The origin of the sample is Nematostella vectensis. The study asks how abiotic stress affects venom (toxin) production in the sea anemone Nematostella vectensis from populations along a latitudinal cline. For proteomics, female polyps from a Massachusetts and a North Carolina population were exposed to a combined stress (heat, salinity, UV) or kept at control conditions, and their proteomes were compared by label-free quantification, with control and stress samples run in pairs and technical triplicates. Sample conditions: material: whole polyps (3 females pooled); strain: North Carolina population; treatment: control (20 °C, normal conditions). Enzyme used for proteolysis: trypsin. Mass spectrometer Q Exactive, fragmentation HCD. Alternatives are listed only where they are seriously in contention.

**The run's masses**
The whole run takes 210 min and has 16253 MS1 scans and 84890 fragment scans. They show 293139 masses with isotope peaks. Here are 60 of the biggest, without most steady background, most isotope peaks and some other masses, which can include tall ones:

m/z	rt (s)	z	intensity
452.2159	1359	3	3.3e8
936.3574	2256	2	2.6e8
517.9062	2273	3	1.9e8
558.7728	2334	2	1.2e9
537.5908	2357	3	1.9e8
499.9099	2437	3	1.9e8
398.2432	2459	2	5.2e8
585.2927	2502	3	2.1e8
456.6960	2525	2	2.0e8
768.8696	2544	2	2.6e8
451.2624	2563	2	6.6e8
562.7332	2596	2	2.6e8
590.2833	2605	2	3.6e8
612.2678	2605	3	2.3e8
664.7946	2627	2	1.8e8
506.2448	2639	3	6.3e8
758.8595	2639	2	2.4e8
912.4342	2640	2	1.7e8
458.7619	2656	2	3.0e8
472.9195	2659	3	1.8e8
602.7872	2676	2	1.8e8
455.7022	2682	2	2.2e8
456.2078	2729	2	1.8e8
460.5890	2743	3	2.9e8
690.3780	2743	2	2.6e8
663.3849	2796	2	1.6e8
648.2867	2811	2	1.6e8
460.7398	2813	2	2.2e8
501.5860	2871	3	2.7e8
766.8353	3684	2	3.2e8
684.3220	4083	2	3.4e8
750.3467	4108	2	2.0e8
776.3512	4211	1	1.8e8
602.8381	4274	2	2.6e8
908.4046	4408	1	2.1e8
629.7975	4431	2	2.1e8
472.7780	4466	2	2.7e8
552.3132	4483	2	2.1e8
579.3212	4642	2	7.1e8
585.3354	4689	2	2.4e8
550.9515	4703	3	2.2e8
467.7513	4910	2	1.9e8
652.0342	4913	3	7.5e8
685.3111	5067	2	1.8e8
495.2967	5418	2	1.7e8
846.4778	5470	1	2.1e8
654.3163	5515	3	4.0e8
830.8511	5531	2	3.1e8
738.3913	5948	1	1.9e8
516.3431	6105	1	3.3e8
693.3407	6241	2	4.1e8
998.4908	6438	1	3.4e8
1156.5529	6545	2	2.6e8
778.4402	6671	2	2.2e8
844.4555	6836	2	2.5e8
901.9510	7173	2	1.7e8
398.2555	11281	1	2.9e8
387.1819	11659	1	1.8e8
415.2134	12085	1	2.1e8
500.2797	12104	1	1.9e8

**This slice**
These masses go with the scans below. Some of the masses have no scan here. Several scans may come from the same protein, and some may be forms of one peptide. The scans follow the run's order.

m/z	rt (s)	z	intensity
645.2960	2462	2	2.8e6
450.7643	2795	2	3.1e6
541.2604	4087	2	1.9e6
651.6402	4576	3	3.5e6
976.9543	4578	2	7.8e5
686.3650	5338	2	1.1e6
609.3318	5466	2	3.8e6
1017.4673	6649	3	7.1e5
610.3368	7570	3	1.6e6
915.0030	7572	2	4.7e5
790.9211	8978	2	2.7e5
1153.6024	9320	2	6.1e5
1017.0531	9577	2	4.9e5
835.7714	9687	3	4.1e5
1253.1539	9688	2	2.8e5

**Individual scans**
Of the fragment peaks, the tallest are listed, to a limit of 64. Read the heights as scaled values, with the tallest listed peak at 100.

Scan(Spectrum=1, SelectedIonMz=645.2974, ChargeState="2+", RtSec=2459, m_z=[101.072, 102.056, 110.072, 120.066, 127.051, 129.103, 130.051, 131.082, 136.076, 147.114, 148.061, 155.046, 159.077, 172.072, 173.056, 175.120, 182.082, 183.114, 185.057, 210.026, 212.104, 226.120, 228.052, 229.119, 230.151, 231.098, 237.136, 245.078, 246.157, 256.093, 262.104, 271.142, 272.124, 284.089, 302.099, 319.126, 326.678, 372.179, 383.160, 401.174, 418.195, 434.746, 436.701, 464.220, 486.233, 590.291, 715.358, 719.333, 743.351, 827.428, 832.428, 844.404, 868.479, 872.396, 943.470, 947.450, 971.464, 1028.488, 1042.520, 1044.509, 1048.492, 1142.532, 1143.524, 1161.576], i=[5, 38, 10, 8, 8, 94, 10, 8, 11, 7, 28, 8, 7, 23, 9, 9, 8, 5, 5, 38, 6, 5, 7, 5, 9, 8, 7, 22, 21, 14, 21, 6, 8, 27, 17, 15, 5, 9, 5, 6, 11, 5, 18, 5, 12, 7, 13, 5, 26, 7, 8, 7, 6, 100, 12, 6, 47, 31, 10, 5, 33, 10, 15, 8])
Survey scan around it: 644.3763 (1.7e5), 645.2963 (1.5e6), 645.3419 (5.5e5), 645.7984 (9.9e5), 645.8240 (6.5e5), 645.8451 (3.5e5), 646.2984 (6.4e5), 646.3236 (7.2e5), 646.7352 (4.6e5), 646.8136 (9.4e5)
Assignments: 148.061: y1+, 262.104: y2+, 319.126: y3+, 418.195: y4+, 743.351: b6+, 372.179: b6++, 872.396: b7+, 436.701: b7++, 971.464: b8+, 486.233: b8++, 1028.488: b9+, 1142.532: b10+, 130.051: y1-H2O+, 245.078: y2-NH3+, 302.099: y3-NH3+, 237.136: b2-NH3+, 715.358: a6+, 844.404: a7+, 943.470: a8+, 172.072: int(GN), 229.119: int(VE), 231.098: int(TE), 271.142: int(VGN), 102.056: imm. E
Peptide candidates:
1. RPTEC(+57.02)VEVGNE | 0.99

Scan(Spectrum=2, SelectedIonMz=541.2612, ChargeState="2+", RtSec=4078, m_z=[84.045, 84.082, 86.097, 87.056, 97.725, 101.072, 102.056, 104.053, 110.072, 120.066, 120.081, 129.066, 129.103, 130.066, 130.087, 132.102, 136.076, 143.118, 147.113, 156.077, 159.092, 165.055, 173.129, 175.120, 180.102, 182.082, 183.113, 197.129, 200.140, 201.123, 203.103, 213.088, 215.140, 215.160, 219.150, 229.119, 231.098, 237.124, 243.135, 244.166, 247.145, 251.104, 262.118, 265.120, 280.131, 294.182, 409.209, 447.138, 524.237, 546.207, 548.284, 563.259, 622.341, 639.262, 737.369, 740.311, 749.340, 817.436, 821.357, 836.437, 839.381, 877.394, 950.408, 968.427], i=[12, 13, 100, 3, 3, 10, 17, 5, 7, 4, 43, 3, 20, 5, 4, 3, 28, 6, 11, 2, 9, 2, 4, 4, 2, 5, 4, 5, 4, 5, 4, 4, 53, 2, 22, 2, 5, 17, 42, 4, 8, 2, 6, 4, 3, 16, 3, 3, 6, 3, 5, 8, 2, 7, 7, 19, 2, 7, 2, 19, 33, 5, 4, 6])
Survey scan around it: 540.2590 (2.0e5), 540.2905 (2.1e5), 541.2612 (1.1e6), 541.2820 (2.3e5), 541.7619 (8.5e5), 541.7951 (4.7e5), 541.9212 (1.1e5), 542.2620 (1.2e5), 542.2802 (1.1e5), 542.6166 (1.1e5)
Assignments: 147.113: y1+, 294.182: y2+, 409.209: y3+, 524.237: y4+, 639.262: y5+, 740.311: y6+, 839.381: y7+, 968.427: y8+, 243.135: b2+, 129.103: y1-H2O+, 130.087: y1-NH3+, 950.408: y8-H2O+, 215.140: a2+, 173.129: int(VT-CO), 183.113: int(VT-H2O), 201.123: int(VT), 229.119: int(EV), 447.138: int(TDDD), 84.045: imm. E-H2O, 84.082: imm. K-NH3, 86.097: imm. L/I, 102.056: imm. E, 120.081: imm. F
Peptide candidates:
1. LEVTDDDFK | 0.99

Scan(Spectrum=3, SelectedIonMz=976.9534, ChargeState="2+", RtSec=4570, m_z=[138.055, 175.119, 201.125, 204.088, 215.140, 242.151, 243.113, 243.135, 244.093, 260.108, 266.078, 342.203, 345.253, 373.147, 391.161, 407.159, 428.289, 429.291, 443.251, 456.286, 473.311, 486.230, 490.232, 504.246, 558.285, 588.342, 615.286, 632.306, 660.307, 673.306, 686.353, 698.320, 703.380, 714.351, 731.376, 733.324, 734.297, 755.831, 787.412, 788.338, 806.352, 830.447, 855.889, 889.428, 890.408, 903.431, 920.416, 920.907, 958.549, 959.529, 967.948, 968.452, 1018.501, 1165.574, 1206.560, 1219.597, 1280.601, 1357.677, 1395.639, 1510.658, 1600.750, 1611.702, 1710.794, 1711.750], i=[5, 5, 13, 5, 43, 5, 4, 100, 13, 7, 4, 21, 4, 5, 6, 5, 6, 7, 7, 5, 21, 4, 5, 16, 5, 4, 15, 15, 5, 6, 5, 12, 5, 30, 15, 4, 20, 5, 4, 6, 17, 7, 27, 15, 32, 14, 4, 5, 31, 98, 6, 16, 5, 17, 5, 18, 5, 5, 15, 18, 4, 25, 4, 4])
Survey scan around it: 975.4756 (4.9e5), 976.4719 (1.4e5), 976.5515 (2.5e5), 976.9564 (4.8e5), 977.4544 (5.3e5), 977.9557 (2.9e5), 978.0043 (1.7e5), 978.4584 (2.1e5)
Against scan 2, the neutral mass is about 871.38 Da heavier. Shared peaks include scan 2's b2+. Moved by the same mass: scan 2's y1+ to 1018.501 (y8+ here), y2+ to 1165.574 (y9+ here), y3+ to 1280.601 (y10+ here), y4+ to 1395.639 (y11+ here), y5+ to 1510.658 (y12+ here).
Assignments: 407.159: y3+, 734.297: y6+, 890.408: y7+, 1018.501: y8+, 1165.574: y9+, 1280.601: y10+, 1395.639: y11+, 698.320: y11++, 1510.658: y12+, 755.831: y12++, 1611.702: y13+, 806.352: y13++, 1710.794: y14+, 855.889: y14++, 920.416: y15++, 243.135: b2+, 342.203: b3+, 443.251: b4+, 558.285: b5+, 673.306: b6+, 788.338: b7+, 1219.597: b10+, 903.431: b15++, 215.140: a2+, 967.948: p-H2O++, 968.452: p-NH3++, 201.125: int(VT), 260.108: int(C(+57.02)V)
Peptide candidates:
1. LEVTDDDFKRPTEC(+57.02)VE | 0.99

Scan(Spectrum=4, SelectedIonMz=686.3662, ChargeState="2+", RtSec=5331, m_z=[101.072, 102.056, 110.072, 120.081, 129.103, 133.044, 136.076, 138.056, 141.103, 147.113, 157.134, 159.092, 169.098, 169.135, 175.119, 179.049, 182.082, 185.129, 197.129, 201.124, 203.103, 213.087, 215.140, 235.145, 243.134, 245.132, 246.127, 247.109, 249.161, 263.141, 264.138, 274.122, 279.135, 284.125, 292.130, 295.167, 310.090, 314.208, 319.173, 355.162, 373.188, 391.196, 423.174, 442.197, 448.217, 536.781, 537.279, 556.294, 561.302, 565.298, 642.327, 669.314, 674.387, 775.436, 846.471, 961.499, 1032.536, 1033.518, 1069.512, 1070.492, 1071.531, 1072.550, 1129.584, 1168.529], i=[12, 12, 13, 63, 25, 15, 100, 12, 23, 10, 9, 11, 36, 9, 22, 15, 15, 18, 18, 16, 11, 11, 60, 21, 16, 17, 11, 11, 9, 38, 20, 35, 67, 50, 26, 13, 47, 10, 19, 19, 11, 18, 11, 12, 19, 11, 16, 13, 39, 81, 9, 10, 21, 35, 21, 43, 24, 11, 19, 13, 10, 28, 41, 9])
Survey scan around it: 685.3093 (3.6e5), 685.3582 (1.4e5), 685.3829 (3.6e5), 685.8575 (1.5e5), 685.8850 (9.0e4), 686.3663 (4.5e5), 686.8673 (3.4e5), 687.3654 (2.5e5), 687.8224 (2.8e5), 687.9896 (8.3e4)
Assignments: 175.119: y1+, 319.173: y3+, 448.217: y4+, 561.302: y5+, 674.387: y6+, 775.436: y7+, 846.471: y8+, 961.499: y9+, 1032.536: y10+, 1129.584: y11+, 565.298: y11++, 243.134: b2+, 556.294: y11-H2O++, 102.056: a1+, 215.140: a2+, 284.125: int(PAD), 355.162: int(PADA)
Peptide candidates:
1. ELPADATLLESGR | 0.99

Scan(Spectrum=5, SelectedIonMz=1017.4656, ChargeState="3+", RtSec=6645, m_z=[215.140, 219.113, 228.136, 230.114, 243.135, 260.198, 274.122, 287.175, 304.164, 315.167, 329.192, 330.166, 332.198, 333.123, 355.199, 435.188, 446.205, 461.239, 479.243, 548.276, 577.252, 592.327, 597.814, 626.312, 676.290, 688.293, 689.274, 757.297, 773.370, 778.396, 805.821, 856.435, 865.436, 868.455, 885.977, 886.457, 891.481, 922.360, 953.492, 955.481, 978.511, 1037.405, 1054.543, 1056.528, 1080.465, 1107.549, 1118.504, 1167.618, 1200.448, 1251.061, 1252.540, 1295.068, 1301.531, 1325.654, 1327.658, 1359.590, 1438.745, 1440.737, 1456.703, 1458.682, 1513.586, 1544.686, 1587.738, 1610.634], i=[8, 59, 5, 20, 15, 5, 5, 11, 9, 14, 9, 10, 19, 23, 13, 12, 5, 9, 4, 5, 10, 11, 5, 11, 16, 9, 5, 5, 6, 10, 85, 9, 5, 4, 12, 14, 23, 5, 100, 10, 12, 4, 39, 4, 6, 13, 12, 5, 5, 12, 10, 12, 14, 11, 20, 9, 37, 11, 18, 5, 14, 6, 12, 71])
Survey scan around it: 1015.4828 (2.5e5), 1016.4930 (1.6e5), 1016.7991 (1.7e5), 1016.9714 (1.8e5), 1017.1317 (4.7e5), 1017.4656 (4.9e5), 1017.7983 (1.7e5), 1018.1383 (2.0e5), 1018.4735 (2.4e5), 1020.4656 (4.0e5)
Assignments: 304.164: y2+, 274.122: y4++, 676.290: y5+, 922.360: y7+, 1200.448: y9+, 1513.586: y12+, 757.297: y12++, 1610.634: y13+, 805.821: y13++, 1251.061: y21++, 219.113: b2+, 332.198: b3+, 461.239: b4+, 548.276: b5+, 597.814: b11++, 1325.654: b12+, 1438.745: b13+, 865.436: b16-H2O++, 330.166: int(IES), 479.243: int(PIHM), 592.327: int(PIHMI)
Peptide candidates:
1. FAIESPTTPIHMIPPDTYDMDENEER at M+2 | 0.99

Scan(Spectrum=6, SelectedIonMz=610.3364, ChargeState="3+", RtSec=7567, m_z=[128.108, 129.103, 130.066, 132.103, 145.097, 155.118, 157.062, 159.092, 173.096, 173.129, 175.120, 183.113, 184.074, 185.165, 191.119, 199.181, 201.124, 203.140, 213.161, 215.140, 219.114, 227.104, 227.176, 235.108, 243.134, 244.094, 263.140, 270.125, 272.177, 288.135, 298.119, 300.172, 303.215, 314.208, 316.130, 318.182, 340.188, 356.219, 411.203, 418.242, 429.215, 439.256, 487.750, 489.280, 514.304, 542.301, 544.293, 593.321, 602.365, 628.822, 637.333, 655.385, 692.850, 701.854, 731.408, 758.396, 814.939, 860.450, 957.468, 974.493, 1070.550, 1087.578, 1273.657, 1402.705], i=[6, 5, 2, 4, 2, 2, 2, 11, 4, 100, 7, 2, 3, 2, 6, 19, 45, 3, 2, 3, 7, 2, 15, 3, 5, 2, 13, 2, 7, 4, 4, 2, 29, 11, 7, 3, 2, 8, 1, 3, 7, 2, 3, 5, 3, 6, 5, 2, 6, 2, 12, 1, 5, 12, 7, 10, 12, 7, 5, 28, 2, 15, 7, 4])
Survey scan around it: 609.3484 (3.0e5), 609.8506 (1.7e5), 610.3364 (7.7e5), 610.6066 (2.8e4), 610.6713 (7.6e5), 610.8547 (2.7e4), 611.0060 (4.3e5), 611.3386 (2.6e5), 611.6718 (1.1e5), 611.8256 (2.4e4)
Assignments: 175.120: y1+, 303.215: y2+, 418.242: y3+, 489.280: y4+, 602.365: y5+, 731.408: y6+, 860.450: y7+, 974.493: y8+, 487.750: y8++, 1087.578: y9+, 544.293: y9++, 1273.657: y10+, 637.333: y10++, 1402.705: y11+, 701.854: y11++, 758.396: y12++, 814.939: y13++, 201.124: b2+, 314.208: b3+, 957.468: y8-NH3+, 1070.550: y9-NH3+, 628.822: y10-NH3++, 692.850: y11-H2O++, 183.113: b2-H2O+, 173.129: a2+, 185.165: int(VL-CO), 199.181: int(LL-CO), 213.161: int(VL), 215.140: int(LE-CO), 227.176: int(LL), 243.134: int(LE), 244.094: int(NE), 272.177: int(WI-CO), 288.135: int(EW-CO), 298.119: int(EW-H2O), 300.172: int(WI), 316.130: int(EW), 356.219: int(LLE), 411.203: int(LEW-H2O), 429.215: int(LEW), 542.301: int(LLEW), 159.092: imm. W
Peptide candidates:
1. TVLLEWINEELADKR | 0.99

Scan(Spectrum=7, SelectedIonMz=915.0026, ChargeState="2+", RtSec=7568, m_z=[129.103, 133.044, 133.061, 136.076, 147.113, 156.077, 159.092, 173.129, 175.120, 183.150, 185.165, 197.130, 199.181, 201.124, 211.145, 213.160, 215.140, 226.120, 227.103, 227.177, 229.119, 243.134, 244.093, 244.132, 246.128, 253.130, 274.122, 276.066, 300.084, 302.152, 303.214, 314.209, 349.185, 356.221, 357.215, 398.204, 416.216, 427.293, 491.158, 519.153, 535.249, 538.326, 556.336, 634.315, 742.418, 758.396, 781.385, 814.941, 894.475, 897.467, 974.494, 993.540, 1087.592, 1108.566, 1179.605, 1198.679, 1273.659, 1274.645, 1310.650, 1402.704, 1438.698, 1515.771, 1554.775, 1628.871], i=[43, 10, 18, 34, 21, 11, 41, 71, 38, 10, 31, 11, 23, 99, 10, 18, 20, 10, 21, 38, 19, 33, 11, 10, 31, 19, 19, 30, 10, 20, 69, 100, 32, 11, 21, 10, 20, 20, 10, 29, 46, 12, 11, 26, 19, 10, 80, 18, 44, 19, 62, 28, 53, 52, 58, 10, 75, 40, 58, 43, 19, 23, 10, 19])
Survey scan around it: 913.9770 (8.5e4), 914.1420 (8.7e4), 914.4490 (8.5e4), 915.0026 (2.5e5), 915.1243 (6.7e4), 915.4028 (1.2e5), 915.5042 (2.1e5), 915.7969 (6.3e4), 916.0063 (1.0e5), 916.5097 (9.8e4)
The same neutral mass as scan 6, at another charge and at about the same time. Recurring here: that scan's b3+, y1+, y2+, y8+, y10+, y11+, y12++ and y13++.
Assignments: 175.120: y1+, 303.214: y2+, 974.494: y8+, 1273.659: y10+, 1402.704: y11+, 758.396: y12++, 1628.871: y13+, 814.941: y13++, 201.124: b2+, 314.209: b3+, 427.293: b4+, 556.336: b5+, 742.418: b6+, 538.326: b5-H2O+, 173.129: a2+, 185.165: int(VL-CO), 199.181: int(LL-CO), 213.160: int(VL), 215.140: int(LE-CO), 227.177: int(LL), 243.134: int(LE), 244.093: int(NE), 244.132: int(DK), 356.221: int(LLE), 159.092: imm. W
Peptide candidates:
1. TVLLEWINEELADKR | 0.99

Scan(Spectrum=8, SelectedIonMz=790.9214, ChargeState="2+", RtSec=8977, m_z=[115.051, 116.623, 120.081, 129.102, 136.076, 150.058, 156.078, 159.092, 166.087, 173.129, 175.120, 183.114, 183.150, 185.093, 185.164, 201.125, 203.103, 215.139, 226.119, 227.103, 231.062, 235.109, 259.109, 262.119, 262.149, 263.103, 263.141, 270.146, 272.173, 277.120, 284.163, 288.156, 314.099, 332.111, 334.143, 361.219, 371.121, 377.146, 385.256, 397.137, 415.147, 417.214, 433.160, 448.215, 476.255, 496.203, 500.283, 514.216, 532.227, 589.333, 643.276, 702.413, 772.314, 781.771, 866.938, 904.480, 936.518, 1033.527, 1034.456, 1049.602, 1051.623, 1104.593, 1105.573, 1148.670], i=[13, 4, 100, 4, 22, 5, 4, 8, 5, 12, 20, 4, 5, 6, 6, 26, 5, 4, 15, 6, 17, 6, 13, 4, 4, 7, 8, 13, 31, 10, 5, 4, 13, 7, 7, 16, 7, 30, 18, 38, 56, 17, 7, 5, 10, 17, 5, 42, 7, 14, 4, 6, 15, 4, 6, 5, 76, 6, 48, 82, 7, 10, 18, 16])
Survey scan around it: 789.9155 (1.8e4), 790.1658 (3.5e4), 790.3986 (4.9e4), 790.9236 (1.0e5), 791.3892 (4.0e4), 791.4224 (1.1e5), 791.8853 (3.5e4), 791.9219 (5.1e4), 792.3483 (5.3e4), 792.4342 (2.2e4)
Assignments: 175.120: y1+, 262.149: y2+, 361.219: y3+, 589.333: y5+, 702.413: y6+, 936.518: y8+, 1049.602: y9+, 1148.670: y10+, 231.062: b2+, 332.111: b3+, 433.160: b4+, 532.227: b5+, 1105.573: b10+, 314.099: b3-H2O+, 415.147: b4-H2O+, 514.216: b5-H2O+, 173.129: int(TV-CO), 183.114: int(TV-H2O), 185.093: int(TT-H2O), 201.125: int(TV), 203.103: int(TT), 235.109: int(FS), 120.081: imm. F
Peptide candidates:
1. DDTTVIFSLLDVSR | 0.99

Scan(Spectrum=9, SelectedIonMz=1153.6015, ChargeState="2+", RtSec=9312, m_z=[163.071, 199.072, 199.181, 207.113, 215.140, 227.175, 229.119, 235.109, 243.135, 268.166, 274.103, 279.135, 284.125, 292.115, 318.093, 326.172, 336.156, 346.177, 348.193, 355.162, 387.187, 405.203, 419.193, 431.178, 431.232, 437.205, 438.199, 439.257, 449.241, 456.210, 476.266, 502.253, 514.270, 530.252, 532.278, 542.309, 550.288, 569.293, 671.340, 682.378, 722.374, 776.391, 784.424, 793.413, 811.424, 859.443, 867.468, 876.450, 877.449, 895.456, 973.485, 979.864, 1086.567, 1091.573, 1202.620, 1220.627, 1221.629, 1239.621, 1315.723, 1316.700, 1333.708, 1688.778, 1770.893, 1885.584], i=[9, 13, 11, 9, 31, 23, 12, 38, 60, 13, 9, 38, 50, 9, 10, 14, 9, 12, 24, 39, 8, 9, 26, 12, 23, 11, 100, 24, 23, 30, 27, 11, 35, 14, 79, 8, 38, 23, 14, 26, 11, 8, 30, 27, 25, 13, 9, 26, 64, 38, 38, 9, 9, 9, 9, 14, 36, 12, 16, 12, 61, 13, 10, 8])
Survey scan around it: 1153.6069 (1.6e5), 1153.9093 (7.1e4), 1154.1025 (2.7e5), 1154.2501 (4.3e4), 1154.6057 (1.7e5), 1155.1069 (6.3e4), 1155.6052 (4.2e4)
Assignments: 163.071: y2+, 292.115: y3+, 405.203: y4+, 973.485: y10+, 1086.567: y11+, 235.109: b2+, 348.193: b3+, 449.241: b4+, 550.288: b5+, 895.456: b8+, 1091.573: b10+, 1220.627: b11+, 1333.708: b12+, 274.103: y3-H2O+, 387.187: y4-H2O+, 431.232: b4-H2O+, 532.278: b5-H2O+, 776.391: b7-H2O+, 877.449: b8-H2O+, 1202.620: b11-H2O+, 1770.893: b17-H2O+, 207.113: a2+, 867.468: a8+, 284.125: int(PAD), 326.172: int(PVE), 346.177: int(TPF), 355.162: int(PADA), 439.257: int(PVEL), 456.210: int(PADAT), 569.293: int(PADATL), 671.340: int(PFTPVE)
Peptide candidates:
1. YALTTPFTPVELPADATLLESG | 0.99

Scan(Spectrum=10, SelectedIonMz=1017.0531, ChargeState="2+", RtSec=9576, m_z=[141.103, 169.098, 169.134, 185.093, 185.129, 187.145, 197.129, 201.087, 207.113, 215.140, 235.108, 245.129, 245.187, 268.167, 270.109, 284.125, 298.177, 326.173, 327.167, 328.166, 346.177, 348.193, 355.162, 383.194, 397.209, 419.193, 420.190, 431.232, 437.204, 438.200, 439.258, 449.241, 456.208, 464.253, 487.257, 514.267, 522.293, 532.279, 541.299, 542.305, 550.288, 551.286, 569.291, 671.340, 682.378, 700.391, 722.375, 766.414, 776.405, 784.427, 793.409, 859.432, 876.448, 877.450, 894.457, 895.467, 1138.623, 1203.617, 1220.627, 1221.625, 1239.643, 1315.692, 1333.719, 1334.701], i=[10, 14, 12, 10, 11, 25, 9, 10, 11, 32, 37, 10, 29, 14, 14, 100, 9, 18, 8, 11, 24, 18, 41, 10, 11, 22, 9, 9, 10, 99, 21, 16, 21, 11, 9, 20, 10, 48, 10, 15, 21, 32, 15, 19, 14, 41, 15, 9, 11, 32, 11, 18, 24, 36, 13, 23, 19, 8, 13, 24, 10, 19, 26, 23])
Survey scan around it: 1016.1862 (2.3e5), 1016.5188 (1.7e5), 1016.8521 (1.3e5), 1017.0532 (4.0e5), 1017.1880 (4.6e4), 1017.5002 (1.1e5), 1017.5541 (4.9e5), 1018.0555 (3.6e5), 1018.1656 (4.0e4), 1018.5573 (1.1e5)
Relative to scan 9, the neutral mass is about 273.10 Da lighter. Recurring here: scan 9's b2+, b3+, b4+, b5+, b8+, b11+ and b12+. Shifted by that mass: that scan's y10+ to 700.391 (y7+ here).
Assignments: 245.187: y2+, 700.391: y7+, 235.108: b2+, 348.193: b3+, 449.241: b4+, 550.288: b5+, 895.467: b8+, 1220.627: b11+, 1333.719: b12+, 682.378: y7-H2O+, 431.232: b4-H2O+, 532.279: b5-H2O+, 776.405: b7-H2O+, 877.450: b8-H2O+, 1315.692: b12-H2O+, 207.113: a2+, 522.293: a5+, 284.125: int(PAD), 298.177: int(TPV), 326.173: int(PVE), 328.166: int(TPF-H2O), 346.177: int(TPF), 355.162: int(PADA), 397.209: int(LPAD), 439.258: int(PVEL), 456.208: int(PADAT), 569.291: int(PADATL), 671.340: int(PFTPVE)
Peptide candidates:
1. YALTTPFTPVELPADATLL | 0.90

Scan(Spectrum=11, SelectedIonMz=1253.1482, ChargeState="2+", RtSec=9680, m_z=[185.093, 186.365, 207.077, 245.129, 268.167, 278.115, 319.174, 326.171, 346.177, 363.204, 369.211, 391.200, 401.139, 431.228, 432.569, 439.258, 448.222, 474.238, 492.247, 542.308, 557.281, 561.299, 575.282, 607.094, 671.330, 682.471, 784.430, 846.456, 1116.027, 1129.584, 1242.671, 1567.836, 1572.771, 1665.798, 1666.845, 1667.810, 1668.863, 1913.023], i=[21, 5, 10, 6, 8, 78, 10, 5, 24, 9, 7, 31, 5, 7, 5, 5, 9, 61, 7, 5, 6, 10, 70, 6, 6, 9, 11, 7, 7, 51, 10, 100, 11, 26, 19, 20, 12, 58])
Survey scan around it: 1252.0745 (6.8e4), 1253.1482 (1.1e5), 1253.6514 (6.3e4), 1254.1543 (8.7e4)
Against scan 4, this peptide measures about 1133.56 Da heavier. The peaks in common include that scan's y3+, y4+, y5+, y8+ and y11+.
Assignments: 319.174: y3+, 448.222: y4+, 561.299: y5+, 846.456: y8+, 1129.584: y11+, 1242.671: y12+, 1567.836: y15+, 784.430: y15++, 1668.863: y16+, 1913.023: y18+, 207.077: b1+, 278.115: b2+, 391.200: b3+, 492.247: b4+, 474.238: b4-H2O+, 575.282: b5-H2O+, 363.204: a3+, 245.129: int(PF), 326.171: int(PVE), 346.177: int(TPF), 439.258: int(PVEL)
Peptide candidates:
1. (+43.01)-YALTTPFTPVELPADATLLESGR | 0.90

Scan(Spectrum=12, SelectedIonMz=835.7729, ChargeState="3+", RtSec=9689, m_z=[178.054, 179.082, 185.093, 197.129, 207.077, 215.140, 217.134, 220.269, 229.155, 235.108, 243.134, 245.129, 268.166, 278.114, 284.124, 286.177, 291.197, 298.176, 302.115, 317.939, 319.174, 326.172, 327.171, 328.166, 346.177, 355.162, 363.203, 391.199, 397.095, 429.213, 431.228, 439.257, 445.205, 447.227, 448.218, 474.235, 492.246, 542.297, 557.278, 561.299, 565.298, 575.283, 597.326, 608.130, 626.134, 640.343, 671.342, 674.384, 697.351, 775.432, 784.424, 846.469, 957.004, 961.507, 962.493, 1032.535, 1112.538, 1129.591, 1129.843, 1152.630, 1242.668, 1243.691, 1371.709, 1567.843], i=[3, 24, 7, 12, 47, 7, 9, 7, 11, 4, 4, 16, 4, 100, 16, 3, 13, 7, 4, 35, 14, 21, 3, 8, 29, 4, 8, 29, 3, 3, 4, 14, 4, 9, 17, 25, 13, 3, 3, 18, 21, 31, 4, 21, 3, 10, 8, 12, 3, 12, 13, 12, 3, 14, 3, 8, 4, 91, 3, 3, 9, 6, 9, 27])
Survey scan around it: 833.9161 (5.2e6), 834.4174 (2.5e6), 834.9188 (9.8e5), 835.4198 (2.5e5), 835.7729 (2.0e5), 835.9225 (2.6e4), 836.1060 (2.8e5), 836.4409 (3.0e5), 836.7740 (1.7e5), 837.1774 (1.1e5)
The same neutral mass as scan 11, at another charge and at about the same time. Recurring here: that scan's y3+, y4+, y5+, y8+, y11+, y12+, y15+ and y15++.
Assignments: 319.174: y3+, 448.218: y4+, 561.299: y5+, 674.384: y6+, 775.432: y7+, 846.469: y8+, 961.507: y9+, 1032.535: y10+, 1129.591: y11+, 565.298: y11++, 1242.668: y12+, 1371.709: y13+, 1567.843: y15+, 784.424: y15++, 957.004: y18++, 207.077: b1+, 278.114: b2+, 391.199: b3+, 492.246: b4+, 474.235: b4-H2O+, 575.283: b5-H2O+, 179.082: a1+, 363.203: a3+, 197.129: int(PV), 215.140: int(LT), 217.134: int(PF-CO), 243.134: int(EL), 245.129: int(PF), 268.166: int(ALT-H2O), 284.124: int(PAD), 286.177: int(ALT), 298.176: int(TPV), 326.172: int(PVE), 328.166: int(TPF-H2O), 346.177: int(TPF), 355.162: int(PADA), 439.257: int(PVEL), 447.227: int(TTPF), 542.297: int(PFTPV), 671.342: int(PFTPVE)
Peptide candidates:
1. (+43.01)-YALTTPFTPVELPADATLLESGR | 0.90

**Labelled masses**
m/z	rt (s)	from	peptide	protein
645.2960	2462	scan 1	RPTEC(+57.02)VEVGNE	Uncharacterized protein (A7SL33)
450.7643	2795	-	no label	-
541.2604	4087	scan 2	LEVTDDDFK	Uncharacterized protein (A7SL33)
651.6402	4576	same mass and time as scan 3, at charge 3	LEVTDDDFKRPTEC(+57.02)VE	Uncharacterized protein (A7SL33)
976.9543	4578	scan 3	LEVTDDDFKRPTEC(+57.02)VE	Uncharacterized protein (A7SL33)
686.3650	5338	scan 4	ELPADATLLESGR	Uncharacterized protein (A7SL33)
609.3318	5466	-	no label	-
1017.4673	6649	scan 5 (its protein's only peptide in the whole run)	FAIESPTTPIHMIPPDTYDMDENEER at M+2	Calponin-homology (CH) domain-containing protein (A7S5V6) (rests on one peptide)
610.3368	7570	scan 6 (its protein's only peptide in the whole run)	TVLLEWINEELADKR	Calponin-homology (CH) domain-containing protein (A7S5V6) (rests on one peptide)
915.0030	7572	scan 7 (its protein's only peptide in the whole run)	TVLLEWINEELADKR	Calponin-homology (CH) domain-containing protein (A7S5V6) (rests on one peptide)
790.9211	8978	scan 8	DDTTVIFSLLDVSR	Uncharacterized protein (A7SL33)
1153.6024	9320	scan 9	YALTTPFTPVELPADATLLESG	Uncharacterized protein (A7SL33)
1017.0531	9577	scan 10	YALTTPFTPVELPADATLL	Uncharacterized protein (A7SL33)
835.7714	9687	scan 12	(+43.01)-YALTTPFTPVELPADATLLESGR	Uncharacterized protein (A7SL33)
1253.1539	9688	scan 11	(+43.01)-YALTTPFTPVELPADATLLESGR	Uncharacterized protein (A7SL33)

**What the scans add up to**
- Scans 1, 2, 3, 4, 8, 9, 10, 11 and 12: 8 peptides of Uncharacterized protein (NEMVEDRAFT_v1g213955, A7SL33). These scans cover residues 95-117 and 158-191 of its 206 residues.
- Scans 5, 6 and 7: 2 peptides of Calponin-homology (CH) domain-containing protein (NEMVEDRAFT_v1g207272, A7S5V6). These scans cover residues 57-82 and 100-114 of its 315 residues.